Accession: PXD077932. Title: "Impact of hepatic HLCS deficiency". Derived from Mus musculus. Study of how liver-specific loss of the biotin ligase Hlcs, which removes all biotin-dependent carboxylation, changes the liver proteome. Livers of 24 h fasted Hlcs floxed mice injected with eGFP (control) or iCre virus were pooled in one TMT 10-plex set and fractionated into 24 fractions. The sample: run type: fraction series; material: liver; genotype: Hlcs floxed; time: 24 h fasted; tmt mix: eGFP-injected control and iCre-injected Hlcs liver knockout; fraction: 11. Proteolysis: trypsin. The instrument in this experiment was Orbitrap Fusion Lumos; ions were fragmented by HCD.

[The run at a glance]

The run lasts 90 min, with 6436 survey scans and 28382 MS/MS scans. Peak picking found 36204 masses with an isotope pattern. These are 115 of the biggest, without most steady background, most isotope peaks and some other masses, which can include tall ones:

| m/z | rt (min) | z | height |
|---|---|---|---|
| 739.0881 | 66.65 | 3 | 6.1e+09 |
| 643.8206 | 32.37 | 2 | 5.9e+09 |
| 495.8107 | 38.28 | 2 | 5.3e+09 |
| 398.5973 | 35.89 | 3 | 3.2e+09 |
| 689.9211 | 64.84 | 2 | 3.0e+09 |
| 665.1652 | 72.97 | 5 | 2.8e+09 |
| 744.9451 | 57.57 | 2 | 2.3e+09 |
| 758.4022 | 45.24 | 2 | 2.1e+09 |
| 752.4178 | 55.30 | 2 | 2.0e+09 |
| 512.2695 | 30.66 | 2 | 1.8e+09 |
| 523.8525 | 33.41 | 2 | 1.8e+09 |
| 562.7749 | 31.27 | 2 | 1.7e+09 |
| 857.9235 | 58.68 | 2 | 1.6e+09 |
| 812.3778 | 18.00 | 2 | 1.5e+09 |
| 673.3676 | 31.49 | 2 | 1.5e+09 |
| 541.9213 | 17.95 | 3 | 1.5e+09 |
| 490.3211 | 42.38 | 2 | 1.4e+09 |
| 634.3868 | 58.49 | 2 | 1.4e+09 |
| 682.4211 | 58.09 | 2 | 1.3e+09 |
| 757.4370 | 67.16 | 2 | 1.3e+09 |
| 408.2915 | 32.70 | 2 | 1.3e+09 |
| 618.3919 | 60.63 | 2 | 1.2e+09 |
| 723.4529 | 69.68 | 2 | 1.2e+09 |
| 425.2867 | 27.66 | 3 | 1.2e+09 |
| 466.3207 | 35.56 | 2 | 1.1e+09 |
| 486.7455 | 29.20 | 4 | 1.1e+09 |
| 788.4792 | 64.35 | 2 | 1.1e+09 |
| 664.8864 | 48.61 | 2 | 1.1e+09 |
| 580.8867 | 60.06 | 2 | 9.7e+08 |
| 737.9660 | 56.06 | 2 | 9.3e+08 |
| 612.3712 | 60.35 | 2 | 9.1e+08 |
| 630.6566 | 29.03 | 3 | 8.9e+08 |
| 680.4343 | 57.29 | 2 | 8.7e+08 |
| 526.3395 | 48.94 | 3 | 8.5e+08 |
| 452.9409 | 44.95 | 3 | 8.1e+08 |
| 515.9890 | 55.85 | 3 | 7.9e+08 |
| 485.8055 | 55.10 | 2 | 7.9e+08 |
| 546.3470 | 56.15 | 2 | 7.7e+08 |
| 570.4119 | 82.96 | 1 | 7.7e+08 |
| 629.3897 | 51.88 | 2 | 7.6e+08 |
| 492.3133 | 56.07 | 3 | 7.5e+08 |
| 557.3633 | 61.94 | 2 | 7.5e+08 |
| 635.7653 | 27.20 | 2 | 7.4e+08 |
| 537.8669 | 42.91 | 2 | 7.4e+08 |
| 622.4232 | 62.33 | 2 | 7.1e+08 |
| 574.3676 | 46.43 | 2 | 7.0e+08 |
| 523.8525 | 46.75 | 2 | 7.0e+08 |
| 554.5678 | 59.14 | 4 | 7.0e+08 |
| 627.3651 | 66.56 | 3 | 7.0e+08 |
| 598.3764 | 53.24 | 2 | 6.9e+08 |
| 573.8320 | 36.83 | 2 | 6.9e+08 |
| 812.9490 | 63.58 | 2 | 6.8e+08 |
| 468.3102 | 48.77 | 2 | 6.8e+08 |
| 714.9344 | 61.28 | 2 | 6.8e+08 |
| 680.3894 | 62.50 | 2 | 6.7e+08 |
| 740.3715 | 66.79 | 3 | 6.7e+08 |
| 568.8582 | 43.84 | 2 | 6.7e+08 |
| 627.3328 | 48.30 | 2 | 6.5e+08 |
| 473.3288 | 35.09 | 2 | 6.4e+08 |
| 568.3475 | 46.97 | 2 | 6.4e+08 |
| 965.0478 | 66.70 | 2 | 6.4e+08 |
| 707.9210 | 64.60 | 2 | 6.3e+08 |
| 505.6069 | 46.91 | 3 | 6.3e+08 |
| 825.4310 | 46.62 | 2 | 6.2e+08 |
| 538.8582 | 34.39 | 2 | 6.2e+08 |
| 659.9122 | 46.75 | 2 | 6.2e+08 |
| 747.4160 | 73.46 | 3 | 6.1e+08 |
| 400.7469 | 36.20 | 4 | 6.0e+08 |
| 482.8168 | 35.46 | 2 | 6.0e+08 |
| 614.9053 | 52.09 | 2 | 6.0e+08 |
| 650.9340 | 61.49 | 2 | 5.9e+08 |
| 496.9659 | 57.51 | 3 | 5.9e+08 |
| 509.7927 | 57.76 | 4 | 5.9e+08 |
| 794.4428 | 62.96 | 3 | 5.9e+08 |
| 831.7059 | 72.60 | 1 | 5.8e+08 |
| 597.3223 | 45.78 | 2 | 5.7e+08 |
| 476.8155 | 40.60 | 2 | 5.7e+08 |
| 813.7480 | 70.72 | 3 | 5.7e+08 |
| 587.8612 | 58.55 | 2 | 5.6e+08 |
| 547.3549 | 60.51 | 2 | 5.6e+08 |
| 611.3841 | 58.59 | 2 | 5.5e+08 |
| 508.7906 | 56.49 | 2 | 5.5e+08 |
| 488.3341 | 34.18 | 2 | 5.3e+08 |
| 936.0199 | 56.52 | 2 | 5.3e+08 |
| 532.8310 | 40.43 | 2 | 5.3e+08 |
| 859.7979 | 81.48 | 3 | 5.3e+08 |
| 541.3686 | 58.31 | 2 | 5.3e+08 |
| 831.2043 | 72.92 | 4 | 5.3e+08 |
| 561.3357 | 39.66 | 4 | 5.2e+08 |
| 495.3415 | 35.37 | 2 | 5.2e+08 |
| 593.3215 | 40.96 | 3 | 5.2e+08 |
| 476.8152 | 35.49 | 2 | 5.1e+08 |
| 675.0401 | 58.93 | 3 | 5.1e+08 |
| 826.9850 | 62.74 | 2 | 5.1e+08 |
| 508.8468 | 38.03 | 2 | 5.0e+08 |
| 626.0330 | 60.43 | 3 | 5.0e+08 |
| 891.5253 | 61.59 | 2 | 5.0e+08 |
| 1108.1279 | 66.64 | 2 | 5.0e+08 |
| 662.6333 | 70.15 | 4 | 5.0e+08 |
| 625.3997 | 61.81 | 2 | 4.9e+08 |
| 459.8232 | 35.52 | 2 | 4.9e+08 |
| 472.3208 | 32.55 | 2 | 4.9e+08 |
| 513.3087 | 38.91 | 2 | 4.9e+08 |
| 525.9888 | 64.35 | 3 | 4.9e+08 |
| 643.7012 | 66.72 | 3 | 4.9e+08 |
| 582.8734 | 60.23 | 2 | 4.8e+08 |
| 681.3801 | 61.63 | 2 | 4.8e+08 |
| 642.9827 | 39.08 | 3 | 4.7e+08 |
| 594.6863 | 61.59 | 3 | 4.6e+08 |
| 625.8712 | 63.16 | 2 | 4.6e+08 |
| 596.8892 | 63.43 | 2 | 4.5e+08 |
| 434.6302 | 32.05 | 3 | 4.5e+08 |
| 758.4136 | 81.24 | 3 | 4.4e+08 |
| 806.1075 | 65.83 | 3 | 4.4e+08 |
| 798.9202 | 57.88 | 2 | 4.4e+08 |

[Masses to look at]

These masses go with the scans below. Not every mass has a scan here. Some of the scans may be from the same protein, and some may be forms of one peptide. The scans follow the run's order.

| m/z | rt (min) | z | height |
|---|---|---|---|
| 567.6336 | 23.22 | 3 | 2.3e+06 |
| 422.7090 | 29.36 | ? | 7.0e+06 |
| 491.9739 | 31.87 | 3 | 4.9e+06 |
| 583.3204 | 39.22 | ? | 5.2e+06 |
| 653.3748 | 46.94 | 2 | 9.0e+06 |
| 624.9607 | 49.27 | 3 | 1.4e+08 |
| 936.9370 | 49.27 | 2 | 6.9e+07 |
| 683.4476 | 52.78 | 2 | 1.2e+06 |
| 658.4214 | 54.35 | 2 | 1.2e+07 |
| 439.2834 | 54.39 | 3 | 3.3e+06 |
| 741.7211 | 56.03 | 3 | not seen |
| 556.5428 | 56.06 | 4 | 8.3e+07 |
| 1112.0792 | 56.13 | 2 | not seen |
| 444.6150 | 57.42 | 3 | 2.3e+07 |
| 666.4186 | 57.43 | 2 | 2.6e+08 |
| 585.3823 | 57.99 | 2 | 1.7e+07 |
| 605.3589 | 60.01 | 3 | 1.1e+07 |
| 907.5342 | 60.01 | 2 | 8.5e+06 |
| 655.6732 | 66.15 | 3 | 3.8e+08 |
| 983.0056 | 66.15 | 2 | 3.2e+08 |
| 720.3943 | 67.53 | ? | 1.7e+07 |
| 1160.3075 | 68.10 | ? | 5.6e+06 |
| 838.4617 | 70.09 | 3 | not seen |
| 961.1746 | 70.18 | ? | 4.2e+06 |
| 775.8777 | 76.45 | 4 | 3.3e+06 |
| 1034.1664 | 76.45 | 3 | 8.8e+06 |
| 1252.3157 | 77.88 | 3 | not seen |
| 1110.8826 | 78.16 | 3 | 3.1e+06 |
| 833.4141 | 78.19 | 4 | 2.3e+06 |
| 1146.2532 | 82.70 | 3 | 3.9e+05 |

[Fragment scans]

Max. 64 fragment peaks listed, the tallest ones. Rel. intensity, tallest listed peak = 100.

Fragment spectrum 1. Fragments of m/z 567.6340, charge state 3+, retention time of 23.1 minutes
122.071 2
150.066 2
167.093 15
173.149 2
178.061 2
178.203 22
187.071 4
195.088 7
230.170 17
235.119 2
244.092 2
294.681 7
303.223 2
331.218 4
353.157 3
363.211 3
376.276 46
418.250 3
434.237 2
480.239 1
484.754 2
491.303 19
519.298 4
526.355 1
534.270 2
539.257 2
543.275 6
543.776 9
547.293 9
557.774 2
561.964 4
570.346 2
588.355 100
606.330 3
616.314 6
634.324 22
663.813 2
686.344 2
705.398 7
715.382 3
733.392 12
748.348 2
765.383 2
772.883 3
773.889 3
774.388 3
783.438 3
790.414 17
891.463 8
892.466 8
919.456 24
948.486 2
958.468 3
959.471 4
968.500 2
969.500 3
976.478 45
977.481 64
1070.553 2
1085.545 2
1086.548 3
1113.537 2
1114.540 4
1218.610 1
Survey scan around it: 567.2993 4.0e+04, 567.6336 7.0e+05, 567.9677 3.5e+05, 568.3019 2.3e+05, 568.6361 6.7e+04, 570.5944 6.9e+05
What each peak is:
ion	m/z
y1 +K(+229.16)	376.276
y2 +D	491.303
y3 +P	588.355
y3(2+)	294.681
y4(2+) +H	363.211
y7 +GEG	968.500
y7(2+)	484.754
b1 +(+229.16)-T	331.218
b2 +S	418.250
b3 +E	547.293
b4 +S	634.324
b5 +V	733.392
b6 +G	790.414
b7 +E	919.456
b8 +G	976.478
b9 +H	1113.537
y3-18	570.346
b4-18	616.314
b5-18	715.382
b8-18	958.468
a1	303.223
a3	519.298
a4	606.330
a5	705.398
a7	891.463
a8	948.486
a9	1085.545
GH-28 internal	167.093
GE internal	187.071
GH internal	195.088
HP internal	235.119
GEG internal	244.092
whole tag	230.170
a7 iso1	892.466
Leading candidate: (+229.16)-TSESVGEGHPDK(+229.16) (secure)
Protein: S-adenosylmethionine synthase isoform type-1 (Mat1a, Q91X83) (or a close relative)

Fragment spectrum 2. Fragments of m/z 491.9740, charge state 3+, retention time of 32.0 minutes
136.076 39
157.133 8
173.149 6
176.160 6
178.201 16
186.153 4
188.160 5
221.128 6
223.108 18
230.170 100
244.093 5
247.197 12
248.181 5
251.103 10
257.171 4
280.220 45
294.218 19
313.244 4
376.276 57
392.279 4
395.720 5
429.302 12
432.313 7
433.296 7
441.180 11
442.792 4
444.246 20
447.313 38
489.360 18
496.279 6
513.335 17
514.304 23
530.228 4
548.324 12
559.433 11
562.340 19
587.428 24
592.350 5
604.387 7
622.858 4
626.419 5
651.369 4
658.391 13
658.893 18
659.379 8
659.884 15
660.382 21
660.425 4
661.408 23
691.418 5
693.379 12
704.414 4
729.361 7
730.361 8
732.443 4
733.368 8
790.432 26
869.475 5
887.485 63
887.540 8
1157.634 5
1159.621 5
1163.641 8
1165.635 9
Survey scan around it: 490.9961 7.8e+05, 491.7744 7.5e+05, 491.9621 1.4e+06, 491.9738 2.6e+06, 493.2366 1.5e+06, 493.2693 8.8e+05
What each peak is:
ion	m/z
y1 +K(+229.16)	376.276
y2 +A	447.313
y3 +D	562.340
y4 +M	693.379
y5 +P	790.432
y5(2+)	395.720
y6 +P	887.485
y6(2+)	444.246
b1 +(+229.16)-K(+229.16)	587.428
b1(2+)	294.218
b5(2+)	514.304
y2-18	429.302
y6-18	869.475
a1	559.433
PPMD internal	441.180
whole tag	230.170
Leading candidate: (+229.16)-K(+229.16)PPMDAK(+229.16) (secure)
Protein: Glutathione S-transferase A1 (Gsta1, P13745)

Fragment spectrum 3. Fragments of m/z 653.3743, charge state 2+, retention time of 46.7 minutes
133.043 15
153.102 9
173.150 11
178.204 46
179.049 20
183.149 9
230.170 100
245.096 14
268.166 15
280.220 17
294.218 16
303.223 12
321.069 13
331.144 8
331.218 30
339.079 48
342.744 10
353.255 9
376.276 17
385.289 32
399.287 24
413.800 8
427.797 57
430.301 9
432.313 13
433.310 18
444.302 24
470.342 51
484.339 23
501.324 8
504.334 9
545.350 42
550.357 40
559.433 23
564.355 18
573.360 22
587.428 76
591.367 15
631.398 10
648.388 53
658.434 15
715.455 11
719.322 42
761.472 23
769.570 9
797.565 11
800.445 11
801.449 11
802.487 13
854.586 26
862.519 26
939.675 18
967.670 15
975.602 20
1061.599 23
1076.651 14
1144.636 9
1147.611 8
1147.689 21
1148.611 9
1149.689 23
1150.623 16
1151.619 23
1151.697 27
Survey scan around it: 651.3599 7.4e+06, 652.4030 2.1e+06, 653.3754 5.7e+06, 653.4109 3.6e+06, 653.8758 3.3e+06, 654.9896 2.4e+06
What each peak is:
ion	m/z
y1 +C(+57.02)	179.049
y2 +C(+57.02)	339.079
y6	719.322
b1 +(+229.16)-K(+229.16)	587.428
b3 +PI	797.565
b4 +G	854.586
b4(2+)	427.797
b5 +L	967.670
b5(2+)	484.339
b6(2+) +C(+57.02)	564.355
y2-18	321.069
a1	559.433
a3	769.570
a5	939.675
PIG internal	268.166
GLC(+57.02) internal	331.144
imm C(cam)	133.043
whole tag	230.170
Leading candidate: (+229.16)-K(+229.16)PIGLC(+57.02)C(+57.02) (probable)
Protein: Glutamine amidotransferase-like class 1 domain-containing protein 3, mitochondrial (Gatd3, Q9D172)

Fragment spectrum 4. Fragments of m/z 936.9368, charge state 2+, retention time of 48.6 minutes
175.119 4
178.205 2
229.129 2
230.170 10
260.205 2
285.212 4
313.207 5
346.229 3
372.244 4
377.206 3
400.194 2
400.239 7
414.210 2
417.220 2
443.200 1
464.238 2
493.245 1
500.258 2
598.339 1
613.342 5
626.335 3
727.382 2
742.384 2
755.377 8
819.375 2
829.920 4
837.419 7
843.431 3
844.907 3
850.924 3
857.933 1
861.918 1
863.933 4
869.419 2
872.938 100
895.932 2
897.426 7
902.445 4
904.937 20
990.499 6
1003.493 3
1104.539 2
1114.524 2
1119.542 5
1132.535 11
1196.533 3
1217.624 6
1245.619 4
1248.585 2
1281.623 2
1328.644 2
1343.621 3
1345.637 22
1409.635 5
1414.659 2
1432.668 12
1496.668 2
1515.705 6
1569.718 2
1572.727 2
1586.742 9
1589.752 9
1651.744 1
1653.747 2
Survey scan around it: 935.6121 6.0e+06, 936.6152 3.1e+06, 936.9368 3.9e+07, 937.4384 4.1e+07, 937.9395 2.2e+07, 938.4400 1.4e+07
What each peak is:
ion	m/z
y1 +R	175.119
y3 +NQ	417.220
y11	1409.635
y12 +S	1496.668
b1 +(+229.16)-M(+15.99)	377.206
b2 +S	464.238
b5 +PEE	819.375
b8 +FTE	1196.533
y3-17	400.194
y4-64	500.258
y5-64	613.342
y6-64	742.384
y7-64	843.431
y8-64	990.499
y9-64	1119.542
y10-64	1248.585
y11-64	1345.637
y12-64	1432.668
b2-64	400.239
b4-64	626.335
b5-64	755.377
b6-64	902.445
b7-64	1003.493
b8-64	1132.535
b9-64	1245.619
precursor-64(2+)	904.937
whole tag	230.170
Leading candidate: (+229.16)-M(+15.99)SPEEFTEIM(+15.99)NQR (probable)
Protein: Hydroxymethylglutaryl-CoA synthase, mitochondrial (Hmgcs2, P54869)

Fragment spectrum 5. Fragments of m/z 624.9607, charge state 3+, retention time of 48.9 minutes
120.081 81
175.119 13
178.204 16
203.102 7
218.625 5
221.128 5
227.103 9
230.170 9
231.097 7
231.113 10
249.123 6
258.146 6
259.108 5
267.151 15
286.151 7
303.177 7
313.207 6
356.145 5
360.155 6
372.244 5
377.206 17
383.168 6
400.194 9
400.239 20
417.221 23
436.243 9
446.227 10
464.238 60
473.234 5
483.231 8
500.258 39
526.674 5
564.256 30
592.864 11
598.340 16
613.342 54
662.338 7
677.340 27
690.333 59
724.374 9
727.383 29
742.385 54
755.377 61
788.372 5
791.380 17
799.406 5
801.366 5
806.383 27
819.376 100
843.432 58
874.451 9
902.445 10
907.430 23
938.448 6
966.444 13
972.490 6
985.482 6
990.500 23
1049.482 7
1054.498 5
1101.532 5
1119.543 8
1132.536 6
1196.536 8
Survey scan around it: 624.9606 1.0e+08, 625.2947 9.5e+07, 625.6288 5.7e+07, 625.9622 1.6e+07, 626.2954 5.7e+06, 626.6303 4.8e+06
The same neutral mass as scan 4, in a different charge state and at about the same time. Shared peaks include that scan's b1, b2, b5, b8, y1 and y3.
What each peak is:
ion	m/z
y1 +R	175.119
y2 +Q	303.177
y3 +N	417.221
y4 +M(+15.99)	564.256
y5 +I	677.340
y6 +E	806.383
y7 +T	907.430
y8 +F	1054.498
b1 +(+229.16)-M(+15.99)	377.206
b2 +S	464.238
b4 +PE	690.333
b5 +E	819.376
b6 +F	966.444
b8 +TE	1196.536
y2-17	286.151
y3-17	400.194
y4-64	500.258
y5-64	613.342
y6-64	742.385
y6-18	788.372
y7-64	843.432
y8-64	990.500
y9-64	1119.543
b2-64	400.239
b2-18	446.227
b5-64	755.377
b5-18	801.366
b6-64	902.445
b7-18	1049.482
b8-64	1132.536
a2	436.243
a4	662.338
a5	791.380
a6	938.448
TE-28 internal	203.102
FT-28 internal	221.128
PE internal	227.103
TE internal	231.097
FT-18 internal	231.113
FT internal	249.123
PEE internal	356.145
imm F	120.081
whole tag	230.170
Leading candidate: (+229.16)-M(+15.99)SPEEFTEIM(+15.99)NQR (secure)
Protein: Hydroxymethylglutaryl-CoA synthase, mitochondrial (Hmgcs2, P54869)

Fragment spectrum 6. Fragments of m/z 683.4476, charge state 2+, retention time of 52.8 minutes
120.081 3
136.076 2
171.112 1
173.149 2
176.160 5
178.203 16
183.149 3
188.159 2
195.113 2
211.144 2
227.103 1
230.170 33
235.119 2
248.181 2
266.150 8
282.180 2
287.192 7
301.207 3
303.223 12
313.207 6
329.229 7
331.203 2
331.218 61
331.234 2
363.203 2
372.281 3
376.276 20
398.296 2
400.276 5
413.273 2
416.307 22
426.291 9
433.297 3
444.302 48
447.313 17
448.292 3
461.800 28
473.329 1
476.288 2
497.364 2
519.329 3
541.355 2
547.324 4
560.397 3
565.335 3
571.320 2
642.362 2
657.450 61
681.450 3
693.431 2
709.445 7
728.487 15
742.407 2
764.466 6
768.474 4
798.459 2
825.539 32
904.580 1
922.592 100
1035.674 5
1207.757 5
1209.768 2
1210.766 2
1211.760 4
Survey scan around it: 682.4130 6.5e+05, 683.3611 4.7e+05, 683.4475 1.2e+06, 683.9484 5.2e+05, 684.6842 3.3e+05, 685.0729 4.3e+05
What each peak is:
ion	m/z
y1 +K(+229.16)	376.276
y2 +A	447.313
y3 +L	560.397
y4 +P	657.450
y4(2+)	329.229
y5 +A	728.487
y6 +P	825.539
y6(2+)	413.273
y7 +P	922.592
y7(2+)	461.800
y8 +I	1035.674
b1 +(+229.16)-T	331.218
b2 +I	444.302
b3 +P	541.355
b5 +PA	709.445
b2-18	426.291
a1	303.223
a2	416.307
a5	681.450
IP-28 internal	183.149
PP internal	195.113
IP internal	211.144
PPA internal	266.150
APL internal	282.180
PPAP internal	363.203
PPAPL internal	476.288
PPAPLA internal	547.324
whole tag	230.170
Leading candidate: (+229.16)-TIPPAPLAK(+229.16) (secure)
Protein: Hydroxymethylglutaryl-CoA synthase, mitochondrial (Hmgcs2, P54869)

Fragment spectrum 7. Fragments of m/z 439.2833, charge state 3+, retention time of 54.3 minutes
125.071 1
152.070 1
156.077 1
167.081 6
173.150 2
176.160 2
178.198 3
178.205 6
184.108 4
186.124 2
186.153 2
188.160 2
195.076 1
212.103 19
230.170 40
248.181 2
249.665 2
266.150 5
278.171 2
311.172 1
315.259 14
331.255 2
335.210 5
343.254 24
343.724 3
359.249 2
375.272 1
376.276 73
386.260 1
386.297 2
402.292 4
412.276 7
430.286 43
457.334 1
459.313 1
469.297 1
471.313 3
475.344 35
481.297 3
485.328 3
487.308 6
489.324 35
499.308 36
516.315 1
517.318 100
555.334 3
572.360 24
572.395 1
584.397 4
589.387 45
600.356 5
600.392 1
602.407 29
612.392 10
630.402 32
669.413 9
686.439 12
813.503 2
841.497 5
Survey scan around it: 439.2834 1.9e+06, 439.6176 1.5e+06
What each peak is:
ion	m/z
y1 +K(+229.16)	376.276
y2 +V	475.344
y3 +N	589.387
y4 +P	686.439
y4(2+)	343.724
b1 +(+229.16)-I	343.254
b2 +S	430.286
b3 +S	517.318
b4 +L	630.402
b6 +PN	841.497
y1-17	359.249
y2-18	457.334
y3-17	572.360
y4-17	669.413
y4-17(2+)	335.210
b2-18	412.276
b3-18	499.308
b4-18	612.392
a1	315.259
a2	402.292
a3	489.324
a4	602.407
a6	813.503
PN-28 internal	184.108
PN internal	212.103
PNV internal	311.172
whole tag	230.170
Leading candidate: (+229.16)-ISSLPNVK(+229.16) (secure)
Protein: Glutathione S-transferase A1 (Gsta1, P13745) (or a close relative)

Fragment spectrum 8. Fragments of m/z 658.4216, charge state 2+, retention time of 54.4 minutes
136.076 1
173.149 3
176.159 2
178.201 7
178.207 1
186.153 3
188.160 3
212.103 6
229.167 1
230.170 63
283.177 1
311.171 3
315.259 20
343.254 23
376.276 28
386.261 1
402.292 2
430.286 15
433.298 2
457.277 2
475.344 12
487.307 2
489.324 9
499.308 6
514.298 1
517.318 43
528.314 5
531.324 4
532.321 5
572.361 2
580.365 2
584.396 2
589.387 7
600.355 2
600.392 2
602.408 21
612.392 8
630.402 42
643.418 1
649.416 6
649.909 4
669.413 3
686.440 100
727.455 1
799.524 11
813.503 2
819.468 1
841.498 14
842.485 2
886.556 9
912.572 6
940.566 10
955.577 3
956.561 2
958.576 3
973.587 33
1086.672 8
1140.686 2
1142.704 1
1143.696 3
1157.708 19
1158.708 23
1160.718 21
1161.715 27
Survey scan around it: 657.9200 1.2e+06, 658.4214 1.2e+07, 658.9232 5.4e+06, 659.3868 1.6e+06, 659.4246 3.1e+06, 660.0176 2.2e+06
The same neutral mass as scan 7, at another charge and at about the same time. Shared peaks include that scan's b2, b3, b4, b6, y1, y2, y3 and y4.
What each peak is:
ion	m/z
y1 +K(+229.16)	376.276
y2 +V	475.344
y3 +N	589.387
y4 +P	686.440
y5 +L	799.524
y6 +S	886.556
y7 +S	973.587
b1 +(+229.16)-I	343.254
b2 +S	430.286
b3 +S	517.318
b4 +L	630.402
b5 +P	727.455
b6 +N	841.498
b7 +V	940.566
y3-17	572.361
y4-17	669.413
y7-18	955.577
y7-17	956.561
b3-18	499.308
b4-18	612.392
a1	315.259
a2	402.292
a3	489.324
a4	602.408
a6	813.503
a7	912.572
precursor-18(2+)	649.416
precursor-17(2+)	649.909
PN internal	212.103
PNV internal	311.171
whole tag	230.170
Leading candidate: (+229.16)-ISSLPNVK(+229.16) (secure)
Protein: Glutathione S-transferase A1 (Gsta1, P13745) (or a close relative)

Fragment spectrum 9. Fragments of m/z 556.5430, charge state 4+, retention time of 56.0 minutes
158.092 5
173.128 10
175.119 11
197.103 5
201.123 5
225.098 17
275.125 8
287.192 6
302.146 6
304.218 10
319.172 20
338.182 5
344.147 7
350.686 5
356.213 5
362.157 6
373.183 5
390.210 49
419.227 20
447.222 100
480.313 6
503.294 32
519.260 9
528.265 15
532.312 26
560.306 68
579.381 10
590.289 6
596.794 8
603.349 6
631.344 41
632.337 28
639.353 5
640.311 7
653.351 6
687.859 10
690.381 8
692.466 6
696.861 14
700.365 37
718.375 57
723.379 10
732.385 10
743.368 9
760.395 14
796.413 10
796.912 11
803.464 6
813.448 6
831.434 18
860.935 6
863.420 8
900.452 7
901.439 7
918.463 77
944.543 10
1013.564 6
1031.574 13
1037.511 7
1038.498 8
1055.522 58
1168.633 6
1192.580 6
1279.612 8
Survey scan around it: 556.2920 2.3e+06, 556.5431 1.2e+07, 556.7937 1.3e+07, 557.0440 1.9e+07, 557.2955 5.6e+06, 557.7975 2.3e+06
What each peak is:
ion	m/z
y1 +R	175.119
y3 +GS	319.172
y4 +A	390.210
y5 +L	503.294
y6 +E	632.337
y7 +Q	760.395
y8 +A	831.434
y9 +S	918.463
y10 +H	1055.522
y10(2+)	528.265
y11 +H	1192.580
y11(2+)	596.794
y12 +S	1279.612
y12(2+)	640.311
y15(2+) +SLL	796.912
b1 +(+229.16)-G	287.192
b2 +C(+57.02)	447.222
b3 +L	560.306
b4 +A	631.344
b5 +S	718.375
b7 +LL	944.543
b8 +S	1031.574
b9 +H	1168.633
b10(2+) +H	653.351
b11(2+) +S	696.861
b12(2+) +A	732.385
b13(2+) +Q	796.413
b14(2+) +E	860.935
y1-17	158.092
y3-17	302.146
y4-17	373.183
y7-17	743.368
y9-18	900.452
y9-17	901.439
y10-18	1037.511
y10-17	1038.498
y10-18(2+)	519.260
b5-18	700.365
b6-18	813.448
b8-18	1013.564
b11-18(2+)	687.859
b12-18(2+)	723.379
a2	419.227
a3	532.312
a4	603.349
a5	690.381
SL-28 internal	173.128
SH-28 internal	197.103
SL internal	201.123
SH internal	225.098
HH internal	275.125
LSH internal	338.182
SHH-18 internal	344.147
SHH internal	362.157
Leading candidate: (+229.16)-GC(+57.02)LASLLSHHSAQELAGSR (secure)
Protein: Hydroxymethylglutaryl-CoA synthase, mitochondrial (Hmgcs2, P54869)

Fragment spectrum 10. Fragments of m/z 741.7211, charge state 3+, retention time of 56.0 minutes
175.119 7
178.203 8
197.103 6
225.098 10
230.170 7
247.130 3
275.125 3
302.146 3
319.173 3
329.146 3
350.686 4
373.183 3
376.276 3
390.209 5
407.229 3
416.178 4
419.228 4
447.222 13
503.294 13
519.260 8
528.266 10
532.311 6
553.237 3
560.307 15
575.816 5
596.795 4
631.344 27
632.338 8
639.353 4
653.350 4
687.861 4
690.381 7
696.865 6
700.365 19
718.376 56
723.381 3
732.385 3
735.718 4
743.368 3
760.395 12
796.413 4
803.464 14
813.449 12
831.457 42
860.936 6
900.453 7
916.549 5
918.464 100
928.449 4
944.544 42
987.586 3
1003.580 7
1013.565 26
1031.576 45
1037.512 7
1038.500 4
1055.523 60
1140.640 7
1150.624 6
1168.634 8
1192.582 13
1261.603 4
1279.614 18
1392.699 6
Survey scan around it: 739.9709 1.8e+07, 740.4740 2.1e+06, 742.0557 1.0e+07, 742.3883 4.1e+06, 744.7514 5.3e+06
Same neutral mass as scan 9, at another charge and at about the same time. Shared peaks include scan 9's y6, y7, y9, y10, y10(2+), y11, y11(2+) and y12.
What each peak is:
ion	m/z
y1 +R	175.119
y3 +GS	319.173
y4 +A	390.209
y5 +L	503.294
y6 +E	632.338
y7 +Q	760.395
y9 +SA	918.464
y10 +H	1055.523
y10(2+)	528.266
y11 +H	1192.582
y11(2+)	596.795
y12 +S	1279.614
b2 +(+229.16)-GC(+57.02)	447.222
b3 +L	560.307
b4 +A	631.344
b5 +S	718.376
b6 +L	831.457
b7 +L	944.544
b8 +S	1031.576
b9 +H	1168.634
b10(2+) +H	653.350
b11(2+) +S	696.865
b12(2+) +A	732.385
b13(2+) +Q	796.413
b14(2+) +E	860.936
y3-17	302.146
y4-17	373.183
y7-17	743.368
y9-18	900.453
y10-18	1037.512
y10-17	1038.500
y10-18(2+)	519.260
y12-18	1261.603
b5-18	700.365
b6-18	813.449
b8-18	1013.565
b9-18	1150.624
b9-18(2+)	575.816
b11-18(2+)	687.861
b12-18(2+)	723.381
a2	419.228
a3	532.311
a5	690.381
a6	803.464
a7	916.549
a8	1003.580
a9	1140.640
precursor-18(3+)	735.718
SH-28 internal	197.103
SH internal	225.098
HH-28 internal	247.130
HH internal	275.125
AQE internal	329.146
SAQE internal	416.178
whole tag	230.170
Leading candidate: (+229.16)-GC(+57.02)LASLLSHHSAQELAGSR (secure)
Protein: Hydroxymethylglutaryl-CoA synthase, mitochondrial (Hmgcs2, P54869)

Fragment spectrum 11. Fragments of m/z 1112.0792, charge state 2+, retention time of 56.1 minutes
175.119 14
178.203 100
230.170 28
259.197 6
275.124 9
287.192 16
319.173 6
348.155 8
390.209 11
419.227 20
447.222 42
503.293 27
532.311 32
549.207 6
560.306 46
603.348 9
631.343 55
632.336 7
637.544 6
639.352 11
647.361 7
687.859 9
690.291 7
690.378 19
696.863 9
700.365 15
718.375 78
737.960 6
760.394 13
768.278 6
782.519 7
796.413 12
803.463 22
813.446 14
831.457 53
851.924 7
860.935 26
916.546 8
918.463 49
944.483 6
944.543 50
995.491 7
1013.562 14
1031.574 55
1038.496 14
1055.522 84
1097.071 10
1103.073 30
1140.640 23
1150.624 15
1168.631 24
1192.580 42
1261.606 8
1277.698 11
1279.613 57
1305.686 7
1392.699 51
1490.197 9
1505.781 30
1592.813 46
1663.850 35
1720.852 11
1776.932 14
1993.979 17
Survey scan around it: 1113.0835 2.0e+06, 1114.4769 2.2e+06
The same neutral mass as scan 9, at another charge and at about the same time. Recurring here: that scan's y4, y5, y6, y7, y9, y10, y11 and y12.
What each peak is:
ion	m/z
y1 +R	175.119
y3 +GS	319.173
y4 +A	390.209
y5 +L	503.293
y6 +E	632.336
y7 +Q	760.394
y9 +SA	918.463
y10 +H	1055.522
y11 +H	1192.580
y12 +S	1279.613
y14 +LL	1505.781
y15 +S	1592.813
y16 +A	1663.850
y17 +L	1776.932
b1 +(+229.16)-G	287.192
b2 +C(+57.02)	447.222
b3 +L	560.306
b4 +A	631.343
b5 +S	718.375
b6 +L	831.457
b7 +L	944.543
b8 +S	1031.574
b9 +H	1168.631
b10 +H	1305.686
b11(2+) +S	696.863
b13(2+) +AQ	796.413
b14 +E	1720.852
b14(2+)	860.935
y10-17	1038.496
y12-18	1261.606
b5-18	700.365
b6-18	813.446
b8-18	1013.562
b9-18	1150.624
b11-18(2+)	687.859
b14-18(2+)	851.924
b16-17(2+)	944.483
a1	259.197
a2	419.227
a3	532.311
a4	603.348
a5	690.378
a6	803.463
a7	916.546
a9	1140.640
a10	1277.698
precursor-18(2+)	1103.073
HH internal	275.124
whole tag	230.170
Leading candidate: (+229.16)-GC(+57.02)LASLLSHHSAQELAGSR (secure)
Protein: Hydroxymethylglutaryl-CoA synthase, mitochondrial (Hmgcs2, P54869)

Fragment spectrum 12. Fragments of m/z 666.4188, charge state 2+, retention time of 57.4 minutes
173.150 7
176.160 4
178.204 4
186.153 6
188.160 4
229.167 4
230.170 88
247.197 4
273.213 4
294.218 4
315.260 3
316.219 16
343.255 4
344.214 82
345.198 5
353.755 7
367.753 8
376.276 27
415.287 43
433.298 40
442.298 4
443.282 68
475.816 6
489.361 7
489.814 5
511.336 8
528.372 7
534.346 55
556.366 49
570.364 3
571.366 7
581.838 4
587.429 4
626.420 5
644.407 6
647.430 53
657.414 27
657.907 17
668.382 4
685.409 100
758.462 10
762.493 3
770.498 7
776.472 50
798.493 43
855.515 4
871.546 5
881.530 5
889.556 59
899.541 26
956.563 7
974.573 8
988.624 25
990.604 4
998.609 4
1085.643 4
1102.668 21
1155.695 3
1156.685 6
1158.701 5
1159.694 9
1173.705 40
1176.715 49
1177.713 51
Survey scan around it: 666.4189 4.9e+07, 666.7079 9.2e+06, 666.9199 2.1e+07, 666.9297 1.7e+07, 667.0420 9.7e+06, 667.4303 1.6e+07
What each peak is:
ion	m/z
y1 +K(+229.16)	376.276
y2 +G	433.298
y3 +T	534.346
y4 +L	647.430
y5 +E	776.472
y6 +L	889.556
y7 +V	988.624
b1 +(+229.16)-N	344.214
b2 +V	443.282
b3 +L	556.366
b4 +E	685.409
b5 +L	798.493
b6 +T	899.541
b7 +G	956.563
y5-18	758.462
y6-18	871.546
b4-17	668.382
b6-18	881.530
a1	316.219
a2	415.287
a3	528.372
a5	770.498
precursor-18(2+)	657.414
precursor-17(2+)	657.907
whole tag	230.170
Leading candidate: (+229.16)-NVLELTGK(+229.16) (secure)
Protein: Glutamine amidotransferase-like class 1 domain-containing protein 3, mitochondrial (Gatd3, Q9D172)

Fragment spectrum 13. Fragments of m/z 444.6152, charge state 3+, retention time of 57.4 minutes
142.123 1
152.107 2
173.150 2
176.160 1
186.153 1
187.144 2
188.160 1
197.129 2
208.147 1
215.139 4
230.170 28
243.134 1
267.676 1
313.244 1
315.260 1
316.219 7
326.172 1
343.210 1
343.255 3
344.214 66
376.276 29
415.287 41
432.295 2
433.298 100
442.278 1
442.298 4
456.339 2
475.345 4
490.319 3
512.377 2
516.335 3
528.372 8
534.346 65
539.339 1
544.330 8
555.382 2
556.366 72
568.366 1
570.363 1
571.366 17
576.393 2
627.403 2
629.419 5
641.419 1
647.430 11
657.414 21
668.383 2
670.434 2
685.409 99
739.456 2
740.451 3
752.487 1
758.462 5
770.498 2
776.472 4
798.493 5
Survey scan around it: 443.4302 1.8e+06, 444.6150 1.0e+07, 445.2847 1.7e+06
The same neutral mass as scan 12, at another charge and at about the same time. Shared peaks include that scan's b3, b4, b5, y1, y2, y3, y4 and y5.
What each peak is:
ion	m/z
y1 +K(+229.16)	376.276
y2 +G	433.298
y3 +T	534.346
y3(2+)	267.676
y4 +L	647.430
y5 +E	776.472
b1 +(+229.16)-N	344.214
b3 +VL	556.366
b4 +E	685.409
b5 +L	798.493
y3-18	516.335
y4-18	629.419
y5-18	758.462
b3-17	539.339
b4-17	668.383
a1	316.219
a2	415.287
a3	528.372
a4	657.414
a5	770.498
LT-28 internal	187.144
LT-18 internal	197.129
LT internal	215.139
LE internal	243.134
whole tag	230.170
Leading candidate: (+229.16)-NVLELTGK(+229.16) (secure)
Protein: Glutamine amidotransferase-like class 1 domain-containing protein 3, mitochondrial (Gatd3, Q9D172)

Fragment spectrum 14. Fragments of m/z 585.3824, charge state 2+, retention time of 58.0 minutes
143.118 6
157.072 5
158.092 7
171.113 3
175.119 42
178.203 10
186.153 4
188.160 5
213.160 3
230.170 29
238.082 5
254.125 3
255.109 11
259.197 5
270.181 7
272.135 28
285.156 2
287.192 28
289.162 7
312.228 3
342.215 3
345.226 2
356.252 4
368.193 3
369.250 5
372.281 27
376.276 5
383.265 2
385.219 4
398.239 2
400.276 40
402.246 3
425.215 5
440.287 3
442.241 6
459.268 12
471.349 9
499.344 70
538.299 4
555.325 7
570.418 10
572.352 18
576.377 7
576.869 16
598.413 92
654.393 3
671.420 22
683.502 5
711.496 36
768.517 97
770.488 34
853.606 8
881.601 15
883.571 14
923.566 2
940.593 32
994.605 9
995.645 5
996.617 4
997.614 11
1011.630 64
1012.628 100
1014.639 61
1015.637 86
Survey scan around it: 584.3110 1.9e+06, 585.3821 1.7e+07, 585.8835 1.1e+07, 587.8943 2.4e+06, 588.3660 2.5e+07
What each peak is:
ion	m/z
y1 +R	175.119
y2 +N	289.162
y3 +I	402.246
y4 +G	459.268
y5 +L	572.352
y6 +V	671.420
y7 +V	770.488
y8 +I	883.571
b1 +(+229.16)-G	287.192
b2 +I	400.276
b3 +V	499.344
b4 +V	598.413
b5 +L	711.496
b6 +G	768.517
b7 +I	881.601
b8 +N	995.645
y1-17	158.092
y2-17	272.135
y3-17	385.219
y4-17	442.241
y5-17	555.325
y6-17	654.393
a1	259.197
a2	372.281
a3	471.349
a4	570.418
a5	683.502
a7	853.606
precursor-18(2+)	576.377
precursor-17(2+)	576.869
LG-28 internal	143.118
LG internal	171.113
IV internal	213.160
VLG internal	270.181
GIN internal	285.156
IVV internal	312.228
VVLG internal	369.250
VLGI internal	383.265
LGIN internal	398.239
whole tag	230.170
Leading candidate: (+229.16)-GIVVLGINR (secure)
Protein: Methylglutaconyl-CoA hydratase, mitochondrial (Auh, Q9JLZ3)

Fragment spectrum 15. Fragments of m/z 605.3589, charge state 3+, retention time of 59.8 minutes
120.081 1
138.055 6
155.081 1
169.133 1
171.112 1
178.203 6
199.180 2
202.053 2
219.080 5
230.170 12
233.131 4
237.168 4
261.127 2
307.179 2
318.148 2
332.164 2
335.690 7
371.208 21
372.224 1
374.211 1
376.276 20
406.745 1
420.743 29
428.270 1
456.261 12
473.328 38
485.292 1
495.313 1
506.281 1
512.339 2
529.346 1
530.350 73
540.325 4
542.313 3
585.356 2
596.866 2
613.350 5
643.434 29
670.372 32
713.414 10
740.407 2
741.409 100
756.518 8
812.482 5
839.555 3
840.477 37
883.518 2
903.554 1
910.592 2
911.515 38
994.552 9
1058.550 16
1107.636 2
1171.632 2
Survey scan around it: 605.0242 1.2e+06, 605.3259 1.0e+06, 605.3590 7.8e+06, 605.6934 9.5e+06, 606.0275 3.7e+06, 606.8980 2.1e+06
What each peak is:
ion	m/z
y1 +K(+229.16)	376.276
y2 +P	473.328
y2(2+)	237.168
y3 +G	530.350
y4 +I	643.434
y5 +L	756.518
y6 +M(+15.99)	903.554
b2 +(+229.16)-PT	428.270
b3 +G	485.292
b4 +G	542.313
b5 +A	613.350
b6 +G	670.372
b7 +A	741.409
b8 +V	840.477
b9 +A	911.515
b10 +M(+15.99)	1058.550
b11 +L	1171.632
y3-18	512.339
y6-64	839.555
y7-64	910.592
b10-64	994.552
b11-64	1107.636
a5	585.356
a7	713.414
a8	812.482
a9	883.518
GP internal	155.081
AV internal	171.112
AM(+15.99) internal	219.080
M(+15.99)L-28 internal	233.131
M(+15.99)L internal	261.127
VAM(+15.99) internal	318.148
AM(+15.99)L internal	332.164
M(+15.99)LI internal	374.211
whole tag	230.170
Leading candidate: (+229.16)-PTGGAGAVAM(+15.99)LIGPK(+229.16) (secure)
Protein: Hydroxymethylglutaryl-CoA synthase, mitochondrial (Hmgcs2, P54869)

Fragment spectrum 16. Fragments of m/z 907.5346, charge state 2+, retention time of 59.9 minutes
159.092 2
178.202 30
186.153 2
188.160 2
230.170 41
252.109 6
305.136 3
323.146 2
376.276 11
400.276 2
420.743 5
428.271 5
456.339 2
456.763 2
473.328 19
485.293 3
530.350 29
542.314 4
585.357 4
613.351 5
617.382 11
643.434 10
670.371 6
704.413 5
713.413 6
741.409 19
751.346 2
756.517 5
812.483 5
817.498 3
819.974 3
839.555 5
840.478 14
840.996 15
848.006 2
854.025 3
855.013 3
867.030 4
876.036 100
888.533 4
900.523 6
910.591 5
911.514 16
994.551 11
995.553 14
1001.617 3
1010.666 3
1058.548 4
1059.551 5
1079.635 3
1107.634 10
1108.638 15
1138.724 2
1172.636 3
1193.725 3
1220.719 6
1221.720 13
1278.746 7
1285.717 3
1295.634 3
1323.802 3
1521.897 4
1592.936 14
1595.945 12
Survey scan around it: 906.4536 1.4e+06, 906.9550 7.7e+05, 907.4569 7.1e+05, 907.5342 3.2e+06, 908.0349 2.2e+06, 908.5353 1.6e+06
Same neutral mass as scan 15, in a different charge state and at about the same time. The peaks in common include scan 15's b8, b9, b10, y1, y2, y3, y4 and y5.
What each peak is:
ion	m/z
y1 +K(+229.16)	376.276
y2 +P	473.328
y3 +G	530.350
y4 +I	643.434
y5 +L	756.517
b2 +(+229.16)-PT	428.271
b3 +G	485.293
b4 +G	542.314
b5 +A	613.351
b6 +G	670.371
b7 +A	741.409
b8 +V	840.478
b9 +A	911.514
b10 +M(+15.99)	1058.548
y6-64	839.555
y7-64	910.591
b10-64	994.551
b11-64	1107.634
b12-64	1220.719
a2	400.276
a5	585.357
a7	713.413
a8	812.483
whole tag	230.170
Leading candidate: (+229.16)-PTGGAGAVAM(+15.99)LIGPK(+229.16) (secure)
Protein: Hydroxymethylglutaryl-CoA synthase, mitochondrial (Hmgcs2, P54869)

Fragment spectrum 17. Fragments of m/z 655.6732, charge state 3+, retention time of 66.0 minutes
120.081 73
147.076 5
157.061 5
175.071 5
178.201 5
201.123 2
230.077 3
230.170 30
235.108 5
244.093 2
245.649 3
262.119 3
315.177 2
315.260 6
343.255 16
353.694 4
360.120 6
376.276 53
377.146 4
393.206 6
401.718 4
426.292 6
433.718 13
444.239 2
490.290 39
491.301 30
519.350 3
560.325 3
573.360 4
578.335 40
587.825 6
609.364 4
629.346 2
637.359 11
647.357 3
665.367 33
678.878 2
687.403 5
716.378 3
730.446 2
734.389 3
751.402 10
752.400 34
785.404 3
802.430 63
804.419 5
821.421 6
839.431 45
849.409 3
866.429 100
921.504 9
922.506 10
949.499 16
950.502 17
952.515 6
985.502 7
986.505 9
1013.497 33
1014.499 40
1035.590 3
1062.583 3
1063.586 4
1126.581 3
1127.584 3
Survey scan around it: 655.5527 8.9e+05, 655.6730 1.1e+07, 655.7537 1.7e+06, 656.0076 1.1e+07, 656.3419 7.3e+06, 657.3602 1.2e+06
What each peak is:
ion	m/z
y1 +K(+229.16)	376.276
y2 +D	491.301
y3 +S	578.335
y4 +S	665.367
y5 +S	752.400
y6 +S	839.431
y7 +L	952.515
b1 +(+229.16)-L	343.255
b2 +M(+15.99)	490.290
b3 +F	637.359
b4 +N	751.402
b5 +D	866.429
b6 +F	1013.497
b7 +L	1126.581
y3-18	560.325
y4-18	647.357
y6-18	821.421
b2-64	426.292
b3-64	573.360
b4-64	687.403
b5-64	802.430
b5-17	849.409
b6-64	949.499
b7-64	1062.583
a1	315.260
a3	609.364
a6	985.502
SS-28 internal	147.076
SS-18 internal	157.061
SS internal	175.071
LS internal	201.123
ND internal	230.077
FN internal	262.119
FND internal	377.146
imm F	120.081
whole tag	230.170
b6-64 iso1	950.502
a6 iso1	986.505
b6 iso1	1014.499
b7 iso1	1127.584
Leading candidate: (+229.16)-LM(+15.99)FNDFLSSSSDK(+229.16) (secure)
Protein: Hydroxymethylglutaryl-CoA synthase, mitochondrial (Hmgcs2, P54869)

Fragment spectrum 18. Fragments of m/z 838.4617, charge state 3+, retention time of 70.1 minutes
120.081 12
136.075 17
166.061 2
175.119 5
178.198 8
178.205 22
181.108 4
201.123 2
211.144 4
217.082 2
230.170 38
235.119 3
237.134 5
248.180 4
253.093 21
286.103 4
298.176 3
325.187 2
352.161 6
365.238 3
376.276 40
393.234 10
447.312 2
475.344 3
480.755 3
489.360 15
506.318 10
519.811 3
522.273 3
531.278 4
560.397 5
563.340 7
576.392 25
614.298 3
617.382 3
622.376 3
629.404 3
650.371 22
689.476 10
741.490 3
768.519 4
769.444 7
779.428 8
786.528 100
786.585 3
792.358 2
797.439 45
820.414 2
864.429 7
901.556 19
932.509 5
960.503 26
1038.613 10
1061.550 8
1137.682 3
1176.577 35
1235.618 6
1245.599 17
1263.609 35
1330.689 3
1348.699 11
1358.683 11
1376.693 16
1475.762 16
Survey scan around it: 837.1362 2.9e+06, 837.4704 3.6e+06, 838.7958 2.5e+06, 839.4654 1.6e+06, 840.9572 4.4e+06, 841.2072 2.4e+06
What each peak is:
ion	m/z
y1 +K(+229.16)	376.276
y2 +L	489.360
y3 +S	576.392
y4 +L	689.476
y5 +P	786.528
y6 +D	901.556
y7 +H	1038.613
y7(2+)	519.811
y8 +V	1137.682
y14(2+)	932.509
b1 +(+229.16)-Y	393.234
b2 +L	506.318
b3 +G	563.340
b4 +S	650.371
b5 +F	797.439
b6 +Y	960.503
b7 +T	1061.550
b8 +D	1176.577
b9 +S	1263.609
b10 +L	1376.693
b11 +V	1475.762
b13(2+) +HD	864.429
y5-18	768.519
b5-18	779.428
b9-18	1245.599
b10-18	1358.683
a1	365.238
a4	622.376
a5	769.444
a9	1235.618
a10	1348.699
SL internal	201.123
PL internal	211.144
TD internal	217.082
VH internal	237.134
HD internal	253.093
PLS internal	298.176
VHD internal	352.161
imm F	120.081
imm Y	136.075
whole tag	230.170
Leading candidate: (+229.16)-YLGSFYTDSLVHDPLSLK(+229.16) (secure)
Protein: 2-amino-3-carboxymuconate-6-semialdehyde decarboxylase (Acmsd, Q8R519)

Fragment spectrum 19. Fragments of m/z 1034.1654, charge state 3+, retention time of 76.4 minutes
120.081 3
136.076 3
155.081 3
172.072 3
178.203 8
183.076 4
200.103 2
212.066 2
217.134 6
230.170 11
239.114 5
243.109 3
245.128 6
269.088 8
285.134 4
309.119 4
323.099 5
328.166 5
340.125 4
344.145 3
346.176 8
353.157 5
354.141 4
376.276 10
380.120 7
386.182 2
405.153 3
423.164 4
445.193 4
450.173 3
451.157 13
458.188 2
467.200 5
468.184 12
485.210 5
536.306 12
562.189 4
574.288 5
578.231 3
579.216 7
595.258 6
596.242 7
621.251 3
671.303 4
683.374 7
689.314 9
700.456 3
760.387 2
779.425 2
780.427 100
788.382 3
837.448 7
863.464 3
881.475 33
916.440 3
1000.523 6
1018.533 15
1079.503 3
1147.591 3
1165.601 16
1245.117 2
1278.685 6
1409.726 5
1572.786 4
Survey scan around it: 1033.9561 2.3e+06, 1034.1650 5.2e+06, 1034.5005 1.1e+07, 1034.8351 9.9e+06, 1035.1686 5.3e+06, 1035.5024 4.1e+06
What each peak is:
ion	m/z
y1 +K(+229.16)	376.276
y2 +C(+57.02)	536.306
y3 +F	683.374
y4 +P	780.427
y5 +T	881.475
y6 +H	1018.533
y7 +F	1165.601
y8 +I	1278.685
y9 +M	1409.726
y10 +Y	1572.786
b2 +QA	200.103
b5 +GNN	485.210
y5-18	863.464
y6-18	1000.523
y7-18	1147.591
b2-17	183.076
b3-18	239.114
b4-18	353.157
b4-17	354.141
b5-18	467.200
b5-17	468.184
b6-18	595.258
b6-17	596.242
GN internal	172.072
PF-28 internal	217.134
NQ internal	243.109
PF internal	245.128
FH internal	285.134
PFT-18 internal	328.166
LDD internal	344.145
PFT internal	346.176
FHT internal	386.182
TLDD internal	445.193
DDVQ internal	458.188
PFTLD internal	574.288
PFTLDD internal	689.314
imm F	120.081
imm Y	136.076
whole tag	230.170
Leading candidate: QAGNNQPFTLDDVQYMIFHTPFC(+57.02)K(+229.16) (secure)
Protein: Hydroxymethylglutaryl-CoA synthase, mitochondrial (Hmgcs2, P54869)

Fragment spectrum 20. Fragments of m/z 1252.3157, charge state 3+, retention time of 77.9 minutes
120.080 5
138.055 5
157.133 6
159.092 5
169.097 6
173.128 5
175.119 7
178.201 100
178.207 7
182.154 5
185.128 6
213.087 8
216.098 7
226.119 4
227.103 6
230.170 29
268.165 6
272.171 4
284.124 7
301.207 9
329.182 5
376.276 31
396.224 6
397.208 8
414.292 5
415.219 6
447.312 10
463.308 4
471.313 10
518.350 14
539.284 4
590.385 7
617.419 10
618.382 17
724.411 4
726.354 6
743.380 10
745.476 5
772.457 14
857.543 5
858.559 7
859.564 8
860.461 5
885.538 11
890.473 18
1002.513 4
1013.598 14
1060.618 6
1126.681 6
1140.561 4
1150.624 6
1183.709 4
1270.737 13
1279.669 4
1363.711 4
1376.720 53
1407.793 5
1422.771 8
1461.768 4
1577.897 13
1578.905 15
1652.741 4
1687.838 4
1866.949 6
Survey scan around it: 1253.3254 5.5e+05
What each peak is:
ion	m/z
y1 +R	175.119
y8	890.473
y10 +LF	1150.624
y11 +E	1279.669
y12 +P	1376.720
b1 +(+229.16)-A	301.207
b2 +L	414.292
b3 +G	471.313
b4 +F	618.382
b6 +PG	772.457
b7 +I	885.538
b8 +Q	1013.598
b9 +I	1126.681
b10 +G	1183.709
b11 +S	1270.737
b12 +H	1407.793
a4	590.385
a7	857.543
PGI internal	268.165
INT internal	329.182
PGIQ internal	396.224
imm F	120.080
imm W	159.092
whole tag	230.170
Leading candidate: (+229.16)-ALGFPGIQIGSHINTWDLNDPELFPIYAAAER (secure)
Protein: 2-amino-3-carboxymuconate-6-semialdehyde decarboxylase (Acmsd, Q8R519)

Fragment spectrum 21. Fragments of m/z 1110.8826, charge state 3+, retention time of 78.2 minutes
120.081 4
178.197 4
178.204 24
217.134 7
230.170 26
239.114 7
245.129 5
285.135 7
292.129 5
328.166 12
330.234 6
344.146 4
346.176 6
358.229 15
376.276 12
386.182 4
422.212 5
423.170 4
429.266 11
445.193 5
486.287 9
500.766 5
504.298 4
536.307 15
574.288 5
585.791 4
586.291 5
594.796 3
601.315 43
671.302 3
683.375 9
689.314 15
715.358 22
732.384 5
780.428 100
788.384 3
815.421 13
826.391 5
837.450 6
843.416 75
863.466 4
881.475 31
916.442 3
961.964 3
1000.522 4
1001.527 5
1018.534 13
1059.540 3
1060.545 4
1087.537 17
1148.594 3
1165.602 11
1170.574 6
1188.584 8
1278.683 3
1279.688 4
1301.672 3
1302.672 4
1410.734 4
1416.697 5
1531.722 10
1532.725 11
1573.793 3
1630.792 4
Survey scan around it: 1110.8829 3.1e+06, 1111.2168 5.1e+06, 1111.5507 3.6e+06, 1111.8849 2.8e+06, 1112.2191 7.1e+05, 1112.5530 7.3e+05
Relative to scan 19, the neutral mass is about 230.15 Da heavier. The peaks in common include scan 19's y1, y2, y3, y4, y5, y6, y7 and y8. Moved by the same mass: scan 19's b5 to 715.358.
What each peak is:
ion	m/z
y1 +K(+229.16)	376.276
y2 +C(+57.02)	536.307
y3 +F	683.375
y4 +P	780.428
y5 +T	881.475
y6 +H	1018.534
y7 +F	1165.602
y8 +I	1278.683
b1 +(+229.16)-Q	358.229
b2 +A	429.266
b3 +G	486.287
b4 +N(+0.98)	601.315
b5 +N	715.358
b6 +Q	843.416
b8 +PF	1087.537
b9 +T	1188.584
b10 +L	1301.672
b11 +D	1416.697
b12 +D	1531.722
b13 +V	1630.792
y5-18	863.466
y6-18	1000.522
y6-18(2+)	500.766
b6-17	826.391
b9-18	1170.574
a1	330.234
a6	815.421
a8	1059.540
PF-28 internal	217.134
HT internal	239.114
PF internal	245.129
FH internal	285.135
QY internal	292.129
PFT-18 internal	328.166
LDD internal	344.146
PFT internal	346.176
FHT internal	386.182
QYM internal	423.170
TLDD internal	445.193
PFTLD internal	574.288
PFTLDD internal	689.314
imm F	120.081
whole tag	230.170
y6-18 iso1	1001.527
a8 iso1	1060.545
y8 iso1	1279.688
b10 iso1	1302.672
b12 iso1	1532.725
Leading candidate: (+229.16)-QAGN(+0.98)NQPFTLDDVQYMIFHTPFC(+57.02)K(+229.16) (secure)
Protein: Hydroxymethylglutaryl-CoA synthase, mitochondrial (Hmgcs2, P54869)

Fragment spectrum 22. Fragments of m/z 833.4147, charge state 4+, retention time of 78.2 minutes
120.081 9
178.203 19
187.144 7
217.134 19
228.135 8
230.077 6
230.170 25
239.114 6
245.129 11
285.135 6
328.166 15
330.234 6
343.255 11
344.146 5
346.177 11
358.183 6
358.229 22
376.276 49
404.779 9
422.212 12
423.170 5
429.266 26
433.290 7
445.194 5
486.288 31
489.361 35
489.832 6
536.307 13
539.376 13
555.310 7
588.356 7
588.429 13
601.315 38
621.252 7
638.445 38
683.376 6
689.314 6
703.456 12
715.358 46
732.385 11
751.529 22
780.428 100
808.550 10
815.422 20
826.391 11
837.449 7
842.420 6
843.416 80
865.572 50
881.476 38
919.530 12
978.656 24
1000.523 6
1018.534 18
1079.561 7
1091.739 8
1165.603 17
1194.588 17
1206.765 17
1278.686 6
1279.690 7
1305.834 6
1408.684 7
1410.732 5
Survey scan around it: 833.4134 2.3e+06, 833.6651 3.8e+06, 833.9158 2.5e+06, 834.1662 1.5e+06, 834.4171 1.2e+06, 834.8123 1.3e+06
Same neutral mass as scan 21, in a different charge state and at about the same time. The peaks in common include scan 21's y1, y2, y3, y4, y5, y6, y7 and y8.
What each peak is:
ion	m/z
y1 +K(+229.16)	376.276
y2 +C(+57.02)	536.307
y3 +F	683.376
y4 +P	780.428
y5 +T	881.476
y6 +H	1018.534
y7 +F	1165.603
y8 +I	1278.686
b1 +(+229.16)-Q	358.229
b2 +A	429.266
b3 +G	486.288
b4 +N(+0.98)	601.315
b5 +N	715.358
b6 +Q	843.416
y6-18	1000.523
y11-17(2+)	842.420
b6-17	826.391
a1	330.234
a6	815.422
PF-28 internal	217.134
VQ internal	228.135
N(+0.98)N internal	230.077
HT internal	239.114
PF internal	245.129
FH internal	285.135
PFT-18 internal	328.166
LDD internal	344.146
PFT internal	346.177
QYM internal	423.170
TLDD internal	445.194
PFTLDD internal	689.314
imm F	120.081
whole tag	230.170
y8 iso1	1279.690
Leading candidate: (+229.16)-QAGN(+0.98)NQPFTLDDVQYMIFHTPFC(+57.02)K(+229.16) (probable)
Protein: Hydroxymethylglutaryl-CoA synthase, mitochondrial (Hmgcs2, P54869)

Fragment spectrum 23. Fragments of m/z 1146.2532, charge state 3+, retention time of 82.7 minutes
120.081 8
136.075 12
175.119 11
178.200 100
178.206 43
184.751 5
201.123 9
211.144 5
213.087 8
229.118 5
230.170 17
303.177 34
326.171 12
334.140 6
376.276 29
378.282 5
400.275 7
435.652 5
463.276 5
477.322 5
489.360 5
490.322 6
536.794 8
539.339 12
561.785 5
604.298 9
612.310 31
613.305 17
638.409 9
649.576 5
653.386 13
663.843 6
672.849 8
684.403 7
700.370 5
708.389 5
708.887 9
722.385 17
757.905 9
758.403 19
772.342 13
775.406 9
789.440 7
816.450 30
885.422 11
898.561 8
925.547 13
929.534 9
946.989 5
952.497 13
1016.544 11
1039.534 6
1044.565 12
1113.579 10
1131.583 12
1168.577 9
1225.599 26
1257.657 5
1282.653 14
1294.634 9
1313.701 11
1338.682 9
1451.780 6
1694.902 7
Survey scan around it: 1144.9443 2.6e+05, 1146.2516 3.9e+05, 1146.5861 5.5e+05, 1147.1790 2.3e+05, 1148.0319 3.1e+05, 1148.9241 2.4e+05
What each peak is:
ion	m/z
y1 +R	175.119
y2 +Q	303.177
y5 +PPD	612.310
y6 +C(+57.02)	772.342
y7 +L	885.422
y11	1282.653
b5	789.440
b6 +Y	952.497
b7 +S	1039.534
b8 +E	1168.577
b9 +G	1225.599
b10 +I	1338.682
imm Y	136.075
whole tag	230.170
Leading candidate: (+229.16)-ALIDM(+15.99)YSEGILDLTEMIGQLVLC(+57.02)PPDQR via the M+1 peak (probable)
Protein: Glutathione S-transferase A1 (Gsta1, P13745)

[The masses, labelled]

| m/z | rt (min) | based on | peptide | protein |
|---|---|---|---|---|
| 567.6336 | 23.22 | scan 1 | (+229.16)-TSESVGEGHPDK(+229.16) | Mat1a (or a close relative) |
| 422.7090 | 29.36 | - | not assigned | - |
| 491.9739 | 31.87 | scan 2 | (+229.16)-K(+229.16)PPMDAK(+229.16) | Gsta1 |
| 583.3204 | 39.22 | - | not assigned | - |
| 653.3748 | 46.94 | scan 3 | (+229.16)-K(+229.16)PIGLC(+57.02)C(+57.02) | Gatd3 |
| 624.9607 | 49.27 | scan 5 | (+229.16)-M(+15.99)SPEEFTEIM(+15.99)NQR | Hmgcs2 |
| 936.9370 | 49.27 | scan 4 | (+229.16)-M(+15.99)SPEEFTEIM(+15.99)NQR | Hmgcs2 |
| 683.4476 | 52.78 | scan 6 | (+229.16)-TIPPAPLAK(+229.16) | Hmgcs2 |
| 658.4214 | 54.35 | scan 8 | (+229.16)-ISSLPNVK(+229.16) | Gsta1 (or a close relative) |
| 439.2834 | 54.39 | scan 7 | (+229.16)-ISSLPNVK(+229.16) | Gsta1 (or a close relative) |
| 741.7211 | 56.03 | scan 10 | (+229.16)-GC(+57.02)LASLLSHHSAQELAGSR | Hmgcs2 |
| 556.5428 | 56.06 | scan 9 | (+229.16)-GC(+57.02)LASLLSHHSAQELAGSR | Hmgcs2 |
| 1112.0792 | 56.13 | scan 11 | (+229.16)-GC(+57.02)LASLLSHHSAQELAGSR | Hmgcs2 |
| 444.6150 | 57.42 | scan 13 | (+229.16)-NVLELTGK(+229.16) | Gatd3 |
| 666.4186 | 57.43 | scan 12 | (+229.16)-NVLELTGK(+229.16) | Gatd3 |
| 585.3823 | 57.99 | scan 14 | (+229.16)-GIVVLGINR | Auh |
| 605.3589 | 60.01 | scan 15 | (+229.16)-PTGGAGAVAM(+15.99)LIGPK(+229.16) | Hmgcs2 |
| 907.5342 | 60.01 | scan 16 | (+229.16)-PTGGAGAVAM(+15.99)LIGPK(+229.16) | Hmgcs2 |
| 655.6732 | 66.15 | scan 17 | (+229.16)-LM(+15.99)FNDFLSSSSDK(+229.16) | Hmgcs2 |
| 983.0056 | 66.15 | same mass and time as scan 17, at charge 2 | (+229.16)-LM(+15.99)FNDFLSSSSDK(+229.16) | Hmgcs2 |
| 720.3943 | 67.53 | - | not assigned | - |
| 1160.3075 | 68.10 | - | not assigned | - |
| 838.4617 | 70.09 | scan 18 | (+229.16)-YLGSFYTDSLVHDPLSLK(+229.16) | Acmsd |
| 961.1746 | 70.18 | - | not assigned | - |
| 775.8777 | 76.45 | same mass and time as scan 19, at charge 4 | QAGNNQPFTLDDVQYMIFHTPFC(+57.02)K(+229.16) | Hmgcs2 |
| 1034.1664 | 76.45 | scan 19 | QAGNNQPFTLDDVQYMIFHTPFC(+57.02)K(+229.16) | Hmgcs2 |
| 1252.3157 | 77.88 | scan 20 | (+229.16)-ALGFPGIQIGSHINTWDLNDPELFPIYAAAER | Acmsd |
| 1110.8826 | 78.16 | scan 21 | (+229.16)-QAGN(+0.98)NQPFTLDDVQYMIFHTPFC(+57.02)K(+229.16) | Hmgcs2 |
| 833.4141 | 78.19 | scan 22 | (+229.16)-QAGN(+0.98)NQPFTLDDVQYMIFHTPFC(+57.02)K(+229.16) | Hmgcs2 |
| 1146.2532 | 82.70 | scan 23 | (+229.16)-ALIDM(+15.99)YSEGILDLTEMIGQLVLC(+57.02)PPDQR via the M+1 peak | Gsta1 |

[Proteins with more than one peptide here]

- Scans 2, 7, 8 and 23: 3 peptides of Glutathione S-transferase A1 (Gsta1, P13745). These scans cover residues 90-117, 188-195 and 205-211 of its 223 residues. 1 of the peptides could also come from a close relative.
- Scans 3, 12 and 13: 2 peptides of Glutamine amidotransferase-like class 1 domain-containing protein 3, mitochondrial (Gatd3, Q9D172). These scans cover residues 169-175 and 259-266 of its 266 residues.
- Scans 4, 5, 6, 9, 10, 11, 15, 16, 17, 19, 21 and 22: 6 peptides of Hydroxymethylglutaryl-CoA synthase, mitochondrial (Hmgcs2, P54869). These scans cover residues 38-46, 207-221, 283-306, 315-327, 388-406 and 455-467 of its 508 residues.
- Scans 18 and 20: 2 peptides of 2-amino-3-carboxymuconate-6-semialdehyde decarboxylase (Acmsd, Q8R519). These scans cover residues 135-166 and 258-275 of its 336 residues.